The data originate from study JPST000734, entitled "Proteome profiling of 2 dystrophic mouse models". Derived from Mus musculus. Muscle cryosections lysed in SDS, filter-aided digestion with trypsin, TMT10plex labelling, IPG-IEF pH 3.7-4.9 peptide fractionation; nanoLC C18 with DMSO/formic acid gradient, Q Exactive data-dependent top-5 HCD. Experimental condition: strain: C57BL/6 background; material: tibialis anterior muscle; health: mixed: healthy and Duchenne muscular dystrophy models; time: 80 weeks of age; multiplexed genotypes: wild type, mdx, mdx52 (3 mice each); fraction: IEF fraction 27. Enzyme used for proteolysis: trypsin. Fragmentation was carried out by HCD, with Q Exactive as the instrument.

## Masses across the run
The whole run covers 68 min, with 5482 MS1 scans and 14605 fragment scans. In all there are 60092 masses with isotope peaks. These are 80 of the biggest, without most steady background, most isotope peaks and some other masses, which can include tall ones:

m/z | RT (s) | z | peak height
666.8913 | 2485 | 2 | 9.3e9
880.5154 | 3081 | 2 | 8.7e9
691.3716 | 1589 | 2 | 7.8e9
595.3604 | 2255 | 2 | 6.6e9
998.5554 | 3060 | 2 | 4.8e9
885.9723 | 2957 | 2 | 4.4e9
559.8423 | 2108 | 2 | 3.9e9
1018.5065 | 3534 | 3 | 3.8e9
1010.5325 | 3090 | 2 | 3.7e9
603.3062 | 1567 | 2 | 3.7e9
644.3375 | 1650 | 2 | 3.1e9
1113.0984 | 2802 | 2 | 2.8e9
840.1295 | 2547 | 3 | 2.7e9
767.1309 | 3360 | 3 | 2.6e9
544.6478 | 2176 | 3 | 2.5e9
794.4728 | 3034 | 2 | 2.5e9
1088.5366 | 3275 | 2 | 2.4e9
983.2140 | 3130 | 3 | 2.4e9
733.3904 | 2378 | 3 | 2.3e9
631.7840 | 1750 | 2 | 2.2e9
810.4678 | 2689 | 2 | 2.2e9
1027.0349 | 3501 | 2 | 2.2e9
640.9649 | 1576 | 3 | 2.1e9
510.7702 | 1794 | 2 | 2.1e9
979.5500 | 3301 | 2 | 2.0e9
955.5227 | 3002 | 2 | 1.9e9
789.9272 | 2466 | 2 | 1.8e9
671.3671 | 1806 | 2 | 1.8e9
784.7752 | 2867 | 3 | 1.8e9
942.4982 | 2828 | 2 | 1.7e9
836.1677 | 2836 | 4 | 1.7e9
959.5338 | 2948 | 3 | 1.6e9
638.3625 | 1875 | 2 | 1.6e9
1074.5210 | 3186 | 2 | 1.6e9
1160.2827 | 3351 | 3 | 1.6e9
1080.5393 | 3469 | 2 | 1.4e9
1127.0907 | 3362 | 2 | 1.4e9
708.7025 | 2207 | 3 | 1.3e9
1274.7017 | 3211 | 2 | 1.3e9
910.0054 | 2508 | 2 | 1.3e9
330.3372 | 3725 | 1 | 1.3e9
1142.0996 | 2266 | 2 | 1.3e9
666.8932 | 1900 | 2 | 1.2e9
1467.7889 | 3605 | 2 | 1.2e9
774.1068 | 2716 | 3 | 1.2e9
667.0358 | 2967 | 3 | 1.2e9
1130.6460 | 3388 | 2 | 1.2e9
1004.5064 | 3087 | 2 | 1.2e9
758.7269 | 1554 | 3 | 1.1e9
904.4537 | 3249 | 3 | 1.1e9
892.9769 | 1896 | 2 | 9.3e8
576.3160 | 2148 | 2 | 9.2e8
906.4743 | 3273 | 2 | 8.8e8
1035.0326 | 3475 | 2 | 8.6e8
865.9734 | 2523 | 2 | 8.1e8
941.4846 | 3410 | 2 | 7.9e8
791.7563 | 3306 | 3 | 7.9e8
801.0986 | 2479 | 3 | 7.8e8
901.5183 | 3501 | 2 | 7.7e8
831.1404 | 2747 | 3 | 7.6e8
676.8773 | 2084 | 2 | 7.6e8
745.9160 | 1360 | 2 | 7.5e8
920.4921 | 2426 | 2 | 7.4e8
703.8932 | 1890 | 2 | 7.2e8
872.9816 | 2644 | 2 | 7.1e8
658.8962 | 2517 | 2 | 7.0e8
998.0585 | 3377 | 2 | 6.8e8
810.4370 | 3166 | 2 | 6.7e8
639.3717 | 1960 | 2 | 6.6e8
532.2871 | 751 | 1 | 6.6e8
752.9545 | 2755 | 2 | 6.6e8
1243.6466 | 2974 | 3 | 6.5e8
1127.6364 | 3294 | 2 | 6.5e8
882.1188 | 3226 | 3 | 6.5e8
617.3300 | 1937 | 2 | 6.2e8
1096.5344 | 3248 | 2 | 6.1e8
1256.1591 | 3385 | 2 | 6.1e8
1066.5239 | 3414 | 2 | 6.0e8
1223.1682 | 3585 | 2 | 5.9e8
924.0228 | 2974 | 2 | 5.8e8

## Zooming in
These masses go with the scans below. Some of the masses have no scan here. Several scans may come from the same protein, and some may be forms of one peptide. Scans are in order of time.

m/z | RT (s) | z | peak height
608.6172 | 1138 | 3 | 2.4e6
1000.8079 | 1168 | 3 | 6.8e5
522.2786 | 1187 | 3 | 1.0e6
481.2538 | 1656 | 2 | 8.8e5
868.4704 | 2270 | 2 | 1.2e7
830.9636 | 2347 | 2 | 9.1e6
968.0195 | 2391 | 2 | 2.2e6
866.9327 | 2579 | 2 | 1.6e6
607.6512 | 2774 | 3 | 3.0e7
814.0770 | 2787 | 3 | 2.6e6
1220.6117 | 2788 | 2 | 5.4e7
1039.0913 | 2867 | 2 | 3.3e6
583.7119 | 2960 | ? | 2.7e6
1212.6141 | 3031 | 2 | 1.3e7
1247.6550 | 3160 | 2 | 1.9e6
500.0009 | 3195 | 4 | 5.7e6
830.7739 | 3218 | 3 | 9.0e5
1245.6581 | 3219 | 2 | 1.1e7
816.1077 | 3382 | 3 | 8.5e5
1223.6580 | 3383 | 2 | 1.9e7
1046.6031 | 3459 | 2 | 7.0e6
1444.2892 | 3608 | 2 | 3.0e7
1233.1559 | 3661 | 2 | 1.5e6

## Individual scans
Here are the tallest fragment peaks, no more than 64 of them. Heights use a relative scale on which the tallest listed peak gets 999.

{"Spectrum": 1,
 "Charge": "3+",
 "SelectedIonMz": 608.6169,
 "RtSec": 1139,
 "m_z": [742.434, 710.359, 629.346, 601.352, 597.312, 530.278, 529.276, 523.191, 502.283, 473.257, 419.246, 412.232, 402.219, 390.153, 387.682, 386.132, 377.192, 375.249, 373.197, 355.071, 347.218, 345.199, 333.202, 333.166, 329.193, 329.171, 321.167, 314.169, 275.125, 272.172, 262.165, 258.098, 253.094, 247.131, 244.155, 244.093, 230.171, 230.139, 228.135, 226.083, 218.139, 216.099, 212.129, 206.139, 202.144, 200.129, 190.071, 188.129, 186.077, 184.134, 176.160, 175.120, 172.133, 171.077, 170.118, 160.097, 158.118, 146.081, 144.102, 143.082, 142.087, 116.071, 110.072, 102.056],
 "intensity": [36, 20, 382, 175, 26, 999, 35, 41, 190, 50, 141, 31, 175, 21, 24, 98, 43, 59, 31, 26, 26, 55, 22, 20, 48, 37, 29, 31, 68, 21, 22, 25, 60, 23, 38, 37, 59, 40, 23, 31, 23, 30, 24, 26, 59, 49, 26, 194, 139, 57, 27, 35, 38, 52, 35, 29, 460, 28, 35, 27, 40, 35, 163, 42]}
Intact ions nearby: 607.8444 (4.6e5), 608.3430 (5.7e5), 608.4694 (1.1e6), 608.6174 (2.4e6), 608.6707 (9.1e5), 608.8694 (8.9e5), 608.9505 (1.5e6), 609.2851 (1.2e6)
Annotated peaks:
mz,ion
386.132,y3
523.191,y4
345.199,b1
402.219,b2
530.278,b3
629.346,b4
742.434,b5
253.094,y4-H2O²⁺
502.283,a3
601.352,a4
216.099,int(SQ)
226.083,int(NE-H2O)
228.135,int(QV)
244.093,int(NE)
247.131,int(HH-CO)
275.125,int(HH)
390.153,int(HHD)
102.056,imm(E)
110.072,imm(H)
230.171,tag ion
Top hit: [+229.1629]-DGQVINETSQHHDD
P(correct): 0.99
Source protein: Vimentin (Vim, P20152)

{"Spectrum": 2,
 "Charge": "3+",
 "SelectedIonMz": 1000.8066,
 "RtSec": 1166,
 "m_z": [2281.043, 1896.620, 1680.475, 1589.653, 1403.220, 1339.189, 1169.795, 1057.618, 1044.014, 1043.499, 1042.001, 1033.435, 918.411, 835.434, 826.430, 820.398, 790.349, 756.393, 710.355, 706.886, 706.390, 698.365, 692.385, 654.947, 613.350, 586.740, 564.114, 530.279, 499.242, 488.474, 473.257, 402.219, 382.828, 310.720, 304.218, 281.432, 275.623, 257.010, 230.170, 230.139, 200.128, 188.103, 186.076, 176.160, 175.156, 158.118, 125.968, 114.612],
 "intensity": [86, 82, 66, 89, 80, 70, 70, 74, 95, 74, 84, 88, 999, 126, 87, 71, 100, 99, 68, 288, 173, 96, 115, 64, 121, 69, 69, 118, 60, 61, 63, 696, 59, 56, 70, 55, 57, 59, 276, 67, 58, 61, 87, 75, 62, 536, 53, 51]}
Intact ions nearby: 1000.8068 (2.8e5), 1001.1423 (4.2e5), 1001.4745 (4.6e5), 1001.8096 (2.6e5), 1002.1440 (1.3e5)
Annotated peaks: no ion series assigned
Top hit: not identified

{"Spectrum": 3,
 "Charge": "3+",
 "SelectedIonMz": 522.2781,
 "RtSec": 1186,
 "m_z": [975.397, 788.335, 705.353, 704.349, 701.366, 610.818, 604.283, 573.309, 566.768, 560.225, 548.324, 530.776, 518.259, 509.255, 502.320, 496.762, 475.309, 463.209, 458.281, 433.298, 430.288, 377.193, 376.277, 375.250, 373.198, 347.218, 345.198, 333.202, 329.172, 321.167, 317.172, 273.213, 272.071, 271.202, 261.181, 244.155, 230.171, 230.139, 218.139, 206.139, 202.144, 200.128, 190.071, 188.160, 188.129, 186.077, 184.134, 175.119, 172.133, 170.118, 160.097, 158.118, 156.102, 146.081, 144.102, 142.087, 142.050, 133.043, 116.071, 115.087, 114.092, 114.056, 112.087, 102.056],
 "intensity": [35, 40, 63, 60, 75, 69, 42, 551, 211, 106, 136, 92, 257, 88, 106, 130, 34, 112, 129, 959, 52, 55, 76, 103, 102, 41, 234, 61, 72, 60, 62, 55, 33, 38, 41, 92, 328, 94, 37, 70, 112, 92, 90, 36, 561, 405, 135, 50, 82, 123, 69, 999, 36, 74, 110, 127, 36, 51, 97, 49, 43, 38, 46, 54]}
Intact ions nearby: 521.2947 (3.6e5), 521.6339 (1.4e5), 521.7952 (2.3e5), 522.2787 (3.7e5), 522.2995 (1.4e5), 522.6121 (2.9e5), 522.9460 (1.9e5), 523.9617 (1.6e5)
Annotated peaks:
mz,ion
376.277,y1
433.298,y2
548.324,y3
496.762,y6²⁺
610.818,y8²⁺
345.198,b1
458.281,b2
573.309,b3
701.366,b4
509.255,b6²⁺
566.768,b7²⁺
430.288,a2
560.225,int(DQC[+57.0215]R)
112.087,imm(R-NH3)
133.043,imm(C(cam))
230.171,tag ion
Top hit: [+229.1629]-DLDQC[+57.0215]RDGK[+229.1629]
P(correct): 0.99
Source protein: Protein S100-A10 (S100a10, P08207)

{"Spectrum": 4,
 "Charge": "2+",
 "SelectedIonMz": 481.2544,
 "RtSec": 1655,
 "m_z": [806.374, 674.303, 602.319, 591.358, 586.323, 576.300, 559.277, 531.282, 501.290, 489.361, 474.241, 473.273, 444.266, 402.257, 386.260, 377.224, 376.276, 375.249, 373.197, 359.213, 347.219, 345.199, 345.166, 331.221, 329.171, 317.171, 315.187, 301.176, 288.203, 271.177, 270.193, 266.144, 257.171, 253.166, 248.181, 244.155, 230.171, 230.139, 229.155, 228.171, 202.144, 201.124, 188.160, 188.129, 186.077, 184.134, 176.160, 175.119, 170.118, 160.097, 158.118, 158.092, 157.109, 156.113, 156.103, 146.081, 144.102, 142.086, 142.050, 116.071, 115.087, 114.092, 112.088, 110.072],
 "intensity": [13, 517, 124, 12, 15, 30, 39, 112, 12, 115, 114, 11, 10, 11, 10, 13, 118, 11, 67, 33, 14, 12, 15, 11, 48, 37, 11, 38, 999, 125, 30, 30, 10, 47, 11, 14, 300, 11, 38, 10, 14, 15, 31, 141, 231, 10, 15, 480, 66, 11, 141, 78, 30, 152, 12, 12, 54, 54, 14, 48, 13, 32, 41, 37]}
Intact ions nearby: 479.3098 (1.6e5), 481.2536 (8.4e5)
Annotated peaks: no ion series assigned
Top hit: none found

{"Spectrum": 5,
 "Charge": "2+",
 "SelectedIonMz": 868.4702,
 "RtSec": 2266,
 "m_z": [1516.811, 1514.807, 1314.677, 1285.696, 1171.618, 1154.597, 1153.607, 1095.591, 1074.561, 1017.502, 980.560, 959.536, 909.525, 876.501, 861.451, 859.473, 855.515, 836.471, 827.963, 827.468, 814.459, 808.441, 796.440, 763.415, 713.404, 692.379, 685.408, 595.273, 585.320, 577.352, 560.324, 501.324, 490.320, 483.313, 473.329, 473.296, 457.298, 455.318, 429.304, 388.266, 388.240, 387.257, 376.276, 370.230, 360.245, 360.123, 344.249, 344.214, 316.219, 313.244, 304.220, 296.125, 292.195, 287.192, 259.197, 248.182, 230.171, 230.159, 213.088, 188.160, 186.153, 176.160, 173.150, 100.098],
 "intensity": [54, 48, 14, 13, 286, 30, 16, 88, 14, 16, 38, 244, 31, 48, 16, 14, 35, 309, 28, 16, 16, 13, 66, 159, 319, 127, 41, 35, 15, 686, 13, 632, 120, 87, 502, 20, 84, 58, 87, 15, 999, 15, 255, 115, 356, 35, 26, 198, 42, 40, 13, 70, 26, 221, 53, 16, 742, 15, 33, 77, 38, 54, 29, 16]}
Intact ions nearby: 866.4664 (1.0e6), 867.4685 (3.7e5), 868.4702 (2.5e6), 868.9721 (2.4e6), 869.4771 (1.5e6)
Annotated peaks:
mz,ion
376.276,y1
490.320,y2
577.352,y3
692.379,y4
763.415,y5
876.501,y6
287.192,b1
388.240,b2
501.324,b3
713.404,b5
473.296,y2-NH3
560.324,y3-NH3
959.536,y7-CH4SO
1074.561,y8-CH4SO
1171.618,y9-CH4SO
370.230,b2-H2O
483.313,b3-H2O
796.440,b6-CH4SO
909.525,b7-CH4SO
980.560,b8-CH4SO
1095.591,b9-CH4SO
259.197,a1
360.245,a2
473.329,a3
685.408,a5
836.471,prec-CH4SO²⁺
859.473,prec-H2O²⁺
213.088,int(PD)
360.123,int(PDM[+15.9949])
230.171,tag ion
Top hit: [+229.1629]-GTIPDM[+15.9949]IADSNK[+229.1629]
P(correct): 0.99
Source protein: NEDD8-activating enzyme E1 regulatory subunit (Nae1, Q8VBW6)

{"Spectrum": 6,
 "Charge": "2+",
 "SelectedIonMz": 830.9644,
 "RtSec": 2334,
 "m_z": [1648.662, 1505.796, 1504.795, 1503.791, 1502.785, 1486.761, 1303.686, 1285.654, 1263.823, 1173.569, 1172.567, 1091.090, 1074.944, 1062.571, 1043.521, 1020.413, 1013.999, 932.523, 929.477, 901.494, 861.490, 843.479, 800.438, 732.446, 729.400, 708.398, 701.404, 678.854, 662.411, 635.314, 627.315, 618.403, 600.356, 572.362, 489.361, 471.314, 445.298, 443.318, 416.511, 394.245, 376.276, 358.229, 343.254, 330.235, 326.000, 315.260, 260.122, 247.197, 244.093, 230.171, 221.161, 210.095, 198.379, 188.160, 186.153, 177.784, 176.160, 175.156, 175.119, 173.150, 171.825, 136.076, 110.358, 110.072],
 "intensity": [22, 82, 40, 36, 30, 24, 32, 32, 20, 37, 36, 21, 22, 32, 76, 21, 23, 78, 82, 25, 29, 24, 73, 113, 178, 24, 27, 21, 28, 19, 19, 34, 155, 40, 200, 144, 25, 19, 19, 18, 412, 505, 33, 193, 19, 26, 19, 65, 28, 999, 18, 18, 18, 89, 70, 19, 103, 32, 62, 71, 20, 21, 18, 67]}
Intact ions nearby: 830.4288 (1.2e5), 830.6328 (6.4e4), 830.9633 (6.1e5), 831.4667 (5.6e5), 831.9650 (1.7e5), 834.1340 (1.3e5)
Annotated peaks:
mz,ion
376.276,y1
489.361,y2
618.403,y3
732.446,y4
861.490,y5
932.523,y6
1303.686,y9
358.229,b1
471.314,b2
600.356,b3
729.400,b4
800.438,b5
929.477,b6
1043.521,b7
1172.567,b8
1285.654,b9
843.479,y5-H2O
330.235,a1
443.318,a2
572.362,a3
701.404,a4
244.093,int(EN)
230.171,tag ion
1173.569,b8 M+1
Top hit: [+229.1629]-QLEEAENELK[+229.1629]
P(correct): 0.99
Source protein: Laminin subunit gamma-1 (Lamc1, P02468)

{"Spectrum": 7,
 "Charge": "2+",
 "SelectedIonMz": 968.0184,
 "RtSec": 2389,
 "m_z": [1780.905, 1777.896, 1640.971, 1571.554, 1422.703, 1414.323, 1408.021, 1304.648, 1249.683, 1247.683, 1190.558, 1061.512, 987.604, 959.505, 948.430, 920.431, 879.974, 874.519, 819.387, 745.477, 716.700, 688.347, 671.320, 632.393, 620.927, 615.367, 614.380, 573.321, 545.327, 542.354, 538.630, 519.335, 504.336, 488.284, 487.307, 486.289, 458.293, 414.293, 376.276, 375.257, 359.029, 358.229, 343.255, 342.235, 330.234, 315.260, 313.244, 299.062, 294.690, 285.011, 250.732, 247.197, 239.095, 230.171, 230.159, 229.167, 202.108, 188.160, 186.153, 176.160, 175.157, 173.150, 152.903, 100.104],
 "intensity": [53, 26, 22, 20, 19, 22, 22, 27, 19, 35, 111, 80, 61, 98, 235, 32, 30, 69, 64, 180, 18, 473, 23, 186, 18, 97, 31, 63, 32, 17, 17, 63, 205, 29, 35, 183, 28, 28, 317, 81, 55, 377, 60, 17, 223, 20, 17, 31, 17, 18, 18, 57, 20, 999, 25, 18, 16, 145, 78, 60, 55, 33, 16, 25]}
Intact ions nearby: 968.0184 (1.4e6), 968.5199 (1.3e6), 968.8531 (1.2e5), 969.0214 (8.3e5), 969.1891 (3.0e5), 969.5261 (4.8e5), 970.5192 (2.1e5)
Annotated peaks:
mz,ion
376.276,y1
504.336,y2
632.393,y3
745.477,y4
874.519,y5
987.604,y6
1247.683,y8
358.229,b1
486.289,b2
573.321,b3
688.347,b4
819.387,b5
948.430,b6
1061.512,b7
1190.558,b8
487.307,y2-NH3
614.380,y3-H2O
615.367,y3-NH3
671.320,b4-NH3
330.234,a1
458.293,a2
545.327,a3
920.431,a6
959.505,prec-NH3²⁺
230.171,tag ion
Top hit: [+229.1629]-QQSDMELEIQQK[+229.1629]
P(correct): 0.99
Source protein: Isoleucine--tRNA ligase, mitochondrial (Iars2, Q8BIJ6)

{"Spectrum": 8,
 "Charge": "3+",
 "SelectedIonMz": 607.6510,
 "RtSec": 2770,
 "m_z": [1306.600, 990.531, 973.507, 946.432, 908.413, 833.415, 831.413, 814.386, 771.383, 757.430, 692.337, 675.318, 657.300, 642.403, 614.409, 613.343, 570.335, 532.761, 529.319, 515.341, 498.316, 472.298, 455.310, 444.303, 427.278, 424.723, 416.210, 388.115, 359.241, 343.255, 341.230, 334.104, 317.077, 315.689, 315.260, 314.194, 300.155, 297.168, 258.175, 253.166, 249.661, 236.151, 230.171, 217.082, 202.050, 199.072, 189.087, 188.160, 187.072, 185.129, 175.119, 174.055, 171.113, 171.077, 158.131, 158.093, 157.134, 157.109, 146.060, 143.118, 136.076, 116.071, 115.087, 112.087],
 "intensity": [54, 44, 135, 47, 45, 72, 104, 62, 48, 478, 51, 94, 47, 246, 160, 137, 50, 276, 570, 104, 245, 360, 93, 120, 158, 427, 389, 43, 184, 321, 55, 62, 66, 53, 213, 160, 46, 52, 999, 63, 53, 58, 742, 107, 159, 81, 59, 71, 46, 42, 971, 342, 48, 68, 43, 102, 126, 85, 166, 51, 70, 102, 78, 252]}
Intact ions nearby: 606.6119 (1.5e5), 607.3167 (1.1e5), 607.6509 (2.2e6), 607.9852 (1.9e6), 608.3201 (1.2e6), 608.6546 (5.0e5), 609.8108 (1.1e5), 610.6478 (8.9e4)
Annotated peaks:
mz,ion
175.119,y1
444.303,y3
515.341,y4
258.175,y4²⁺
315.689,y5²⁺
424.723,y6²⁺
532.761,y8²⁺
343.255,b1
472.298,b2
529.319,b3
642.403,b4
757.430,b5
973.507,b7
1306.600,b9
157.109,y1-H2O
158.093,y1-NH3
314.194,y2-NH3
427.278,y3-NH3
498.316,y4-NH3
249.661,y4-NH3²⁺
613.343,y5-NH3
831.413,y6-NH3
416.210,y6-NH3²⁺
946.432,y7-NH3
315.260,a1
614.409,a4
143.118,int(GL-CO)
157.134,int(AL-CO)
171.113,int(GL)
185.129,int(AL)
187.072,int(EG)
189.087,int(DT-CO)
199.072,int(DT-H2O)
217.082,int(DT)
300.155,int(EGL)
334.104,int(DW[+31.9898])
341.230,int(ALR)
112.087,imm(R-NH3)
230.171,tag ion
Top hit: [+229.1629]-LEGLDTDW[+31.9898]DALRR
P(correct): 0.90
Source protein: Spectrin beta chain, erythrocytic (Sptb, P15508)

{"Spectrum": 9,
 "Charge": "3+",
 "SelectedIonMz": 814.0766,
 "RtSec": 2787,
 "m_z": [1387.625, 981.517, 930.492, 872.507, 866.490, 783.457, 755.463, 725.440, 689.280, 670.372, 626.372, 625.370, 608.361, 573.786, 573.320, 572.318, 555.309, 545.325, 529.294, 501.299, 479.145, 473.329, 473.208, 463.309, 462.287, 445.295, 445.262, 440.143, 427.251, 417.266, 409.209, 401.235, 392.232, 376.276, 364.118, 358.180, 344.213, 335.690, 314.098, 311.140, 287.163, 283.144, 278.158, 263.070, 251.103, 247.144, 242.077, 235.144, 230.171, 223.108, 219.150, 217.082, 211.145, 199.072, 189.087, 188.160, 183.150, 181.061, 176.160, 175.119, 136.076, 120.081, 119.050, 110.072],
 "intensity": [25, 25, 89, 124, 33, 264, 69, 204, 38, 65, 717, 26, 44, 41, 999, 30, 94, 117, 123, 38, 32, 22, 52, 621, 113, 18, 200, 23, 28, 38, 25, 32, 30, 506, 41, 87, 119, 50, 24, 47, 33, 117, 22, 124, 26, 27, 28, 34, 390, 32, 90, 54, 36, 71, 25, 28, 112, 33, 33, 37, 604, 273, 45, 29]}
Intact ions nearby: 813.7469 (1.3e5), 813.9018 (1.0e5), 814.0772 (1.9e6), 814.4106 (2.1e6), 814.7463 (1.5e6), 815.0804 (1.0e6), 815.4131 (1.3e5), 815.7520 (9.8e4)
Annotated peaks:
mz,ion
376.276,y1
463.309,y2
626.372,y3
725.440,y4
872.507,y5
344.213,b1
445.262,b2
573.320,b3
670.372,b4
783.457,b5
930.492,b6
445.295,y2-H2O
608.361,y3-H2O
427.251,b2-H2O
555.309,b3-H2O
866.490,b6-CH4SO
981.517,b7-CH4SO
1387.625,b11-H2O
417.266,a2
545.325,a3
755.463,a5
183.150,int(PI-CO)
189.087,int(DT-CO)
199.072,int(DT-H2O)
211.145,int(PI)
217.082,int(DT)
219.150,int(FV-CO)
223.108,int(SY-CO)
247.144,int(FV)
251.103,int(SY)
263.070,int(M[+15.9949]D)
283.144,int(YF-CO)
311.140,int(YF)
358.180,int(PIM[+15.9949])
364.118,int(M[+15.9949]DT)
473.208,int(PIM[+15.9949]D)
479.145,int(M[+15.9949]DTD)
689.280,int(PIM[+15.9949]DTD)
120.081,imm(F)
136.076,imm(Y)
230.171,tag ion
Top hit: [+229.1629]-NTQPIM[+15.9949]DTDGSYFVYSK[+229.1629]
P(correct): 0.99
Source protein: Anti-H5N1 hemagglutinin monoclonal anitbody H5M9 heavy chain (U5LP42)

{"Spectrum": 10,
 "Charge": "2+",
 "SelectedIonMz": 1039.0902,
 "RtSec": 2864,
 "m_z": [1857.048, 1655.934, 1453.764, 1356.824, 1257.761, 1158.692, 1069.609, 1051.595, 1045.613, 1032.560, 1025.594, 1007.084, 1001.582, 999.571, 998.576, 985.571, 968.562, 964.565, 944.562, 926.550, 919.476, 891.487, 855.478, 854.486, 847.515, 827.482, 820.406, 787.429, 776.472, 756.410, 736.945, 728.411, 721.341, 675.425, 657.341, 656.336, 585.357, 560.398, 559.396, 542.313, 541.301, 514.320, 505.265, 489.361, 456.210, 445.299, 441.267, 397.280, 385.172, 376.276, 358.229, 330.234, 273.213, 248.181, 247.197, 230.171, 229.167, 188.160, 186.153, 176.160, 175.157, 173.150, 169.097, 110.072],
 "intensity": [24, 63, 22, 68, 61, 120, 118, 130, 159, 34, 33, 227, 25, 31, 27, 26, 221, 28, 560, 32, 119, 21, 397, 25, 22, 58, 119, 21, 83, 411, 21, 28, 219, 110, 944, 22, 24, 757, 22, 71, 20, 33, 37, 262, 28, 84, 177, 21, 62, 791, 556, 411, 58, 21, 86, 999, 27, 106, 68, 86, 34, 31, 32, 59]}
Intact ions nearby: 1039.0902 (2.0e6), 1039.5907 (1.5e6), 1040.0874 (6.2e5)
Annotated peaks:
mz,ion
376.276,y1
489.361,y2
560.398,y3
675.425,y4
776.472,y5
847.515,y6
944.562,y7
1045.613,y8
1158.692,y9
1257.761,y10
1356.824,y11
358.229,b1
505.265,b2
721.341,b4
820.406,b5
919.476,b6
1032.560,b7
926.550,y7-H2O
1655.934,y14-CH4SO
441.267,b2-CH4SO
542.313,b3-CH4SO
657.341,b4-CH4SO
756.410,b5-CH4SO
855.478,b6-CH4SO
968.562,b7-CH4SO
1069.609,b8-CH4SO
330.234,a1
891.487,a6
1007.084,prec-CH4SO²⁺
169.097,int(PA)
385.172,int(PATD)
456.210,int(PATDA)
230.171,tag ion
Top hit: [+229.1629]-QM[+15.9949]TDVVLTPATDALK[+229.1629]
P(correct): 0.99
Source protein: Nuclear pore complex protein Nup93 (Nup93, Q8BJ71)

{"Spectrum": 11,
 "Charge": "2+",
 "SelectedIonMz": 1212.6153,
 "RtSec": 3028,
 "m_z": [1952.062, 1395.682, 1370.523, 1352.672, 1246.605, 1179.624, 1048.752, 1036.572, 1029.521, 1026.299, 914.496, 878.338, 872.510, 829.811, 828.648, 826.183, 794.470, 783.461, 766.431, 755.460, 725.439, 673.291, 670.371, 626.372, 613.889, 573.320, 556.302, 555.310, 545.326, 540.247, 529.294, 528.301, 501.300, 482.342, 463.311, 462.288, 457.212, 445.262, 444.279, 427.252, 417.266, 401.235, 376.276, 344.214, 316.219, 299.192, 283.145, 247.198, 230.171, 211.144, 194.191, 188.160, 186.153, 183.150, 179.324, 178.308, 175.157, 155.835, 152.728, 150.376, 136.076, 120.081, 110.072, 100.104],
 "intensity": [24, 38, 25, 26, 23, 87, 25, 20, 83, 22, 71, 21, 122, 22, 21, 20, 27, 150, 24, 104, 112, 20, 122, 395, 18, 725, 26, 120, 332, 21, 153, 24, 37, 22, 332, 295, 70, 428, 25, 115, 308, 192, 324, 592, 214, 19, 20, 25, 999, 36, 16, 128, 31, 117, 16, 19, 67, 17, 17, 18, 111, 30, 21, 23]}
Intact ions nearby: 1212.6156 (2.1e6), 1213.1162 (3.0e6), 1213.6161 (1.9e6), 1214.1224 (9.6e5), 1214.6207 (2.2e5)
Relative to scan 9, the neutral mass is about 15.99 Da lighter. Shared peaks include scan 9's b3, b4, b5, y1, y2, y3, y4 and y5. Shifted by that mass: scan 9's b6 to 914.496.
Annotated peaks:
mz,ion
376.276,y1
463.311,y2
626.372,y3
725.439,y4
872.510,y5
1179.624,y8
1395.682,y10
344.214,b1
445.262,b2
573.320,b3
670.371,b4
783.461,b5
914.496,b6
1029.521,b7
427.252,b2-H2O
555.310,b3-H2O
556.302,b3-NH3
766.431,b5-NH3
316.219,a1
417.266,a2
545.326,a3
755.460,a5
183.150,int(PI-CO)
211.144,int(PI)
457.212,int(PIMD)
673.291,int(PIMDTD)
120.081,imm(F)
136.076,imm(Y)
230.171,tag ion
Top hit: [+229.1629]-NTQPIMDTDGSYFVYSK[+229.1629]
P(correct): 0.99
Source protein: Anti-H5N1 hemagglutinin monoclonal anitbody H5M9 heavy chain (U5LP42)

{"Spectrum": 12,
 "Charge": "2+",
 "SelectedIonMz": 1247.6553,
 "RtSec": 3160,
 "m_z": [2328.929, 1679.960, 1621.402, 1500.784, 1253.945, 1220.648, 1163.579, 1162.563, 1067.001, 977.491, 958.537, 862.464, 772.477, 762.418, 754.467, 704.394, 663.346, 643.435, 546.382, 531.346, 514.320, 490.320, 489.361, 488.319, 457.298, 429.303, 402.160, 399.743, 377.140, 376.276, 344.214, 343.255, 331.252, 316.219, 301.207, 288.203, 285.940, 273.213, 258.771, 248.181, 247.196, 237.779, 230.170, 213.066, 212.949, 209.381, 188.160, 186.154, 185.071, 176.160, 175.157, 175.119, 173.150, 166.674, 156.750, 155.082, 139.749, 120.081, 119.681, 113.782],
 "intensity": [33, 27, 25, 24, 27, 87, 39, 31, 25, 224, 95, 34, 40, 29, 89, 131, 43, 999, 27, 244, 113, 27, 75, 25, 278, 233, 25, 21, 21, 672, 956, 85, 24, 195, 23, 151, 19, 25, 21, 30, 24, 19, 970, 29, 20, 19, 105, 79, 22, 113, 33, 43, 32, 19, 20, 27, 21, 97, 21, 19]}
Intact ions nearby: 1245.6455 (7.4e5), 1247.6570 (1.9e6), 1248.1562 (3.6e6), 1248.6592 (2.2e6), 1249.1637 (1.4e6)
Annotated peaks:
mz,ion
376.276,y1
489.361,y2
546.382,y3
643.435,y4
772.477,y5
958.537,y7
344.214,b1
457.298,b2
514.320,b3
704.394,b4
862.464,b6
977.491,b7
1162.563,b9
754.467,y5-H2O
1500.784,y13-NH3
316.219,a1
429.303,a2
155.082,int(PG)
402.160,int(GTDQ)
120.081,imm(F)
230.170,tag ion
Top hit: [+229.1629]-NIGW[+3.9949]GTDQGIGGFGEEPGIK[+229.1629]
P(correct): 0.90
Source protein: Immediate early response 3-interacting protein 1 (Ier3ip1, Q9CR20)

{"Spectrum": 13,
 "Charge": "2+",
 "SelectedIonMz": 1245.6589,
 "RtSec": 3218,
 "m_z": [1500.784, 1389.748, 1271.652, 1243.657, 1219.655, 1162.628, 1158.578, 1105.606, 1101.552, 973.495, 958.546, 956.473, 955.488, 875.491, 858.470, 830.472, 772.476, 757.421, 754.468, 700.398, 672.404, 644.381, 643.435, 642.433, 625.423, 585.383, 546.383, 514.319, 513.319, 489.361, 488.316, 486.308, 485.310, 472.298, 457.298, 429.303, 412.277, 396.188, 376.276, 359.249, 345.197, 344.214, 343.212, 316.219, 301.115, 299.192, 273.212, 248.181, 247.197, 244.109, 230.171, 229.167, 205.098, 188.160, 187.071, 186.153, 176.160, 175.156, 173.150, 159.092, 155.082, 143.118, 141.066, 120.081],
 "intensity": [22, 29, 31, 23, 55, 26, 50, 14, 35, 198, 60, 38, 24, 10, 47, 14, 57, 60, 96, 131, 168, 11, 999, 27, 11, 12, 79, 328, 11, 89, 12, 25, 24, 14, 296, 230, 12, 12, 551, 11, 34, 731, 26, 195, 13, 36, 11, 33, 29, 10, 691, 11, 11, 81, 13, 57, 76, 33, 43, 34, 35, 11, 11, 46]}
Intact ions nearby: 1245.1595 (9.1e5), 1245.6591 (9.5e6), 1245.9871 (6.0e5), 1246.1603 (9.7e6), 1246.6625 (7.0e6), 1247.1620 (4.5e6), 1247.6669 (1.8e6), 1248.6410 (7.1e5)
Compared with scan 12, this peptide measures about 3.99 Da lighter. Shared peaks include scan 12's b2, b3, y1, y2, y3, y4, y5 and y7. Moved by the same mass: that scan's b4 to 700.398, b6 to 858.470, b7 to 973.495, b9 to 1158.578.
Annotated peaks:
mz,ion
376.276,y1
489.361,y2
546.383,y3
643.435,y4
772.476,y5
958.546,y7
1105.606,y8
1162.628,y9
1219.655,y10
1389.748,y12
344.214,b1
457.298,b2
514.319,b3
700.398,b4
757.421,b5
858.470,b6
973.495,b7
1101.552,b8
1158.578,b9
1271.652,b10
359.249,y1-NH3
625.423,y4-H2O
754.468,y5-H2O
1500.784,y13-NH3
955.488,b7-H2O
956.473,b7-NH3
316.219,a1
429.303,a2
672.404,a4
830.472,a6
1243.657,a10
155.082,int(PG)
187.071,int(GE)
205.098,int(GF)
244.109,int(GW)
301.115,int(DQG)
120.081,imm(F)
159.092,imm(W)
230.171,tag ion
Top hit: [+229.1629]-NIGWGTDQGIGGFGEEPGIK[+229.1629]
P(correct): 0.99
Source protein: Immediate early response 3-interacting protein 1 (Ier3ip1, Q9CR20)

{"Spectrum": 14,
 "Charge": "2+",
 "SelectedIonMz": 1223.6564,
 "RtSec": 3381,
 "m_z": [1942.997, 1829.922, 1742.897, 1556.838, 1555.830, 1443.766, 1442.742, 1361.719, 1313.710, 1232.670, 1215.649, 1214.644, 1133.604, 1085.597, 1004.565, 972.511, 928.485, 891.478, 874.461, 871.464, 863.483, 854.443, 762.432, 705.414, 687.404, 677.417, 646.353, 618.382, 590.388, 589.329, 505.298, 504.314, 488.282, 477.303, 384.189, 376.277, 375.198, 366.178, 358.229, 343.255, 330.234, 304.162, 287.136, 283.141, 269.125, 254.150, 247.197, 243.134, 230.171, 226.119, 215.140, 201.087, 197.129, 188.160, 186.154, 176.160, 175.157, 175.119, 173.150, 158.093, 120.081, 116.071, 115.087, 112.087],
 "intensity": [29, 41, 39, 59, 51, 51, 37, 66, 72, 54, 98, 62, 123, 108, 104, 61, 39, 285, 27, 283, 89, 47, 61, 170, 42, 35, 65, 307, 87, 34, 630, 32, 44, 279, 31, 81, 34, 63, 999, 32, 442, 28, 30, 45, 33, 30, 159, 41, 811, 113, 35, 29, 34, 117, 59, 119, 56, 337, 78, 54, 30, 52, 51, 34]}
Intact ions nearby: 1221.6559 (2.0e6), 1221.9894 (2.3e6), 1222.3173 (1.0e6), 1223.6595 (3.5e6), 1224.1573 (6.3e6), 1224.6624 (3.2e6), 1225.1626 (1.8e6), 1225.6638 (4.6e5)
Annotated peaks:
mz,ion
175.119,y1
304.162,y2
375.198,y3
488.282,y4
589.329,y5
646.353,y6
871.464,y8
972.511,y9
1085.597,y10
1214.644,y11
1313.710,y12
1442.742,y13
1555.830,y14
358.229,b1
505.298,b2
618.382,b3
705.414,b4
762.432,b5
891.478,b6
1004.565,b7
1133.604,b8
1232.670,b9
1361.719,b10
158.093,y1-NH3
287.136,y2-NH3
854.443,y8-NH3
687.404,b4-H2O
1215.649,b9-NH3
330.234,a1
477.303,a2
590.388,a3
677.417,a4
863.483,a6
197.129,int(LT-H2O)
201.087,int(AE)
215.140,int(LT)
226.119,int(PQ)
243.134,int(EL)
283.141,int(PQG)
384.189,int(TPQG)
112.087,imm(R-NH3)
120.081,imm(F)
230.171,tag ion
1556.838,y14 M+1
Top hit: [+229.1629]-QFLSGELEVELTPQGTLAER
P(correct): 0.99
Source protein: Succinyl-CoA:3-ketoacid coenzyme A transferase 1, mitochondrial (Oxct1, Q9D0K2)

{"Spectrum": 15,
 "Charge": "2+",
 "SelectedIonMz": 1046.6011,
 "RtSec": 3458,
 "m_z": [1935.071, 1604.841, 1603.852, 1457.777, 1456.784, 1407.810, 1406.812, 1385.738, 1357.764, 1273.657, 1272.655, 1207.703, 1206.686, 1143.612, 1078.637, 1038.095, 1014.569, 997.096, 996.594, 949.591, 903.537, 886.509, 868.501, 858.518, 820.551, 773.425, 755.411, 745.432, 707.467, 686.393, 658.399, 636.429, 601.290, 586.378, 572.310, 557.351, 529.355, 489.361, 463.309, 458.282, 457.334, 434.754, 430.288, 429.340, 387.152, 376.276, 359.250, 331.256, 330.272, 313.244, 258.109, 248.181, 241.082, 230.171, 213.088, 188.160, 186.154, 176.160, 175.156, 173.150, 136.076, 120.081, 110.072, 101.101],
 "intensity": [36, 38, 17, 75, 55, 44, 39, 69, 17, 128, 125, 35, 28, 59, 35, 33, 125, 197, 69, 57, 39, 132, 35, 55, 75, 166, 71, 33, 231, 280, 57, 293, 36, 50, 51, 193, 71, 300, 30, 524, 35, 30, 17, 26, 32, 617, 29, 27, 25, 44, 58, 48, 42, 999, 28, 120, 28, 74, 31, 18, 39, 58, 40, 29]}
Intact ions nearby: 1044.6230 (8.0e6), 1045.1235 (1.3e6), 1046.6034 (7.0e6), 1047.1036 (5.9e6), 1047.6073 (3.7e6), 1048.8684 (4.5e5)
Annotated peaks:
mz,ion
376.276,y1
489.361,y2
636.429,y3
707.467,y4
820.551,y5
949.591,y6
1078.637,y7
1206.686,y8
1406.812,y10
458.282,b1
557.351,b2
686.393,b3
773.425,b4
886.509,b5
1014.569,b6
1143.612,b7
572.310,b7²⁺
1272.655,b8
1385.738,b9
1456.784,b10
1603.852,b11
359.250,y1-NH3
755.411,b4-H2O
868.501,b5-H2O
430.288,a1
529.355,a2
658.399,a3
745.432,a4
858.518,a5
1038.095,prec-NH3²⁺
258.109,int(QE)
387.152,int(QEE)
120.081,imm(F)
230.171,tag ion
1273.657,b8 M+1
1407.810,y10 M+1
1457.777,b10 M+1
Top hit: [+229.1629]-K[+100.0160]VESLQEEIAFLK[+229.1629]
P(correct): 0.90
Source protein: Vimentin (Vim, P20152)

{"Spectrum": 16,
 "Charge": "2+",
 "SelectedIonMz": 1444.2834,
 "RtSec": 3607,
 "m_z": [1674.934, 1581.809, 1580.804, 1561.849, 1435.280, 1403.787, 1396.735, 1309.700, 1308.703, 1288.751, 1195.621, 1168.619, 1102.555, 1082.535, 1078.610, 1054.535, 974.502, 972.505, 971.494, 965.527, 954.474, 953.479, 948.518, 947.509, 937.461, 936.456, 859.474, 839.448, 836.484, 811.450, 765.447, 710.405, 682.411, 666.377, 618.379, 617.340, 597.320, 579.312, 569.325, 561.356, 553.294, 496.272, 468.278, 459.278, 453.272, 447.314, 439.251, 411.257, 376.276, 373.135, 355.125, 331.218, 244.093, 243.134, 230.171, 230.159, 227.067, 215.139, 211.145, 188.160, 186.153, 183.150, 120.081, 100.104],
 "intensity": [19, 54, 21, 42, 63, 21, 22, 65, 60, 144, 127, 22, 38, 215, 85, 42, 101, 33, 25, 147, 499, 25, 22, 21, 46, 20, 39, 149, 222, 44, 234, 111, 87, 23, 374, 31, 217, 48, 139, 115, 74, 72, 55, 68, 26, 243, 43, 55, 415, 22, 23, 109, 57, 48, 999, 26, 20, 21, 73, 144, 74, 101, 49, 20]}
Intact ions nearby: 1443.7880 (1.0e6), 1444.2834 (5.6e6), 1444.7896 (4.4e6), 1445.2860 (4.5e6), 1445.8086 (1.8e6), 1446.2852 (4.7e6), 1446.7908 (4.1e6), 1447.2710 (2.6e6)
Annotated peaks:
mz,ion
376.276,y1
447.314,y2
561.356,y3
618.379,y4
765.447,y5
836.484,y6
965.527,y7
1078.610,y8
1288.751,y10
947.509,y7-H2O
1435.280,prec-H2O²⁺
355.125,int(EDQ-H2O)
373.135,int(EDQ)
453.272,int(PLLE)
120.081,imm(F)
230.171,tag ion
948.518,y7-H2O M+1
Top hit: [+229.1629]-K[+100.0160]GTLEDQIISANPLLEAFGNAK[+229.1629]
P(correct): 0.40
Source protein: Myosin-3 (Myh3, P13541), if the peptide is right

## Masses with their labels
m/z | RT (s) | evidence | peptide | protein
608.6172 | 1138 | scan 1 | [+229.1629]-DGQVINETSQHHDD | Vim
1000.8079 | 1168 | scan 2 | unlabelled | -
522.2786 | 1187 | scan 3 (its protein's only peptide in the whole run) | [+229.1629]-DLDQC[+57.0215]RDGK[+229.1629] | S100a10 (rests on one peptide)
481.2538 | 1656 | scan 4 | unlabelled | -
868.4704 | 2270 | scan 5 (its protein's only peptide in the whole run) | [+229.1629]-GTIPDM[+15.9949]IADSNK[+229.1629] | Nae1 (rests on one peptide)
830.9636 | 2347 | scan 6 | [+229.1629]-QLEEAENELK[+229.1629] | Lamc1
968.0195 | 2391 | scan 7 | [+229.1629]-QQSDMELEIQQK[+229.1629] | Iars2
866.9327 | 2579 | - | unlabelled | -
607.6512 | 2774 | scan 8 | [+229.1629]-LEGLDTDW[+31.9898]DALRR | Sptb
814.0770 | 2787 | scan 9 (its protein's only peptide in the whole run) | [+229.1629]-NTQPIM[+15.9949]DTDGSYFVYSK[+229.1629] | Anti-H5N1 hemagglutinin monoclonal anitbody H5M9 heavy chain (U5LP42) (rests on one peptide)
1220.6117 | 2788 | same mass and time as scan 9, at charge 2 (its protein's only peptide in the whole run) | [+229.1629]-NTQPIM[+15.9949]DTDGSYFVYSK[+229.1629] | Anti-H5N1 hemagglutinin monoclonal anitbody H5M9 heavy chain (U5LP42) (rests on one peptide)
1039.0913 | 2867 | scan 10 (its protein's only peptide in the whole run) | [+229.1629]-QM[+15.9949]TDVVLTPATDALK[+229.1629] | Nup93 (rests on one peptide)
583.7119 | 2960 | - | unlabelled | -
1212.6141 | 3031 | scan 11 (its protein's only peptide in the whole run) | [+229.1629]-NTQPIMDTDGSYFVYSK[+229.1629] | Anti-H5N1 hemagglutinin monoclonal anitbody H5M9 heavy chain (U5LP42) (rests on one peptide)
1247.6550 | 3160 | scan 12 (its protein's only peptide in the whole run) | [+229.1629]-NIGW[+3.9949]GTDQGIGGFGEEPGIK[+229.1629] | Ier3ip1 (rests on one peptide)
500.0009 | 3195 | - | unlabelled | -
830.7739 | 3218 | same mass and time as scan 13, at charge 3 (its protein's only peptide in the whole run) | [+229.1629]-NIGWGTDQGIGGFGEEPGIK[+229.1629] | Ier3ip1 (rests on one peptide)
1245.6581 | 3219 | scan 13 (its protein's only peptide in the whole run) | [+229.1629]-NIGWGTDQGIGGFGEEPGIK[+229.1629] | Ier3ip1 (rests on one peptide)
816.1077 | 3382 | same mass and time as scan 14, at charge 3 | [+229.1629]-QFLSGELEVELTPQGTLAER | Oxct1
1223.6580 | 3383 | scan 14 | [+229.1629]-QFLSGELEVELTPQGTLAER | Oxct1
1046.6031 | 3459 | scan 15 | [+229.1629]-K[+100.0160]VESLQEEIAFLK[+229.1629] | Vim
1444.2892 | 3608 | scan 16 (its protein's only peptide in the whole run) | [+229.1629]-K[+100.0160]GTLEDQIISANPLLEAFGNAK[+229.1629] (only a guess) | Myh3, if the peptide is right (rests on one peptide)
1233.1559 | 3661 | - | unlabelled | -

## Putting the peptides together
- Scans 1 and 15: 2 peptides of Vimentin (Vim, P20152). These scans cover residues 223-235 and 451-464 of its 466 residues.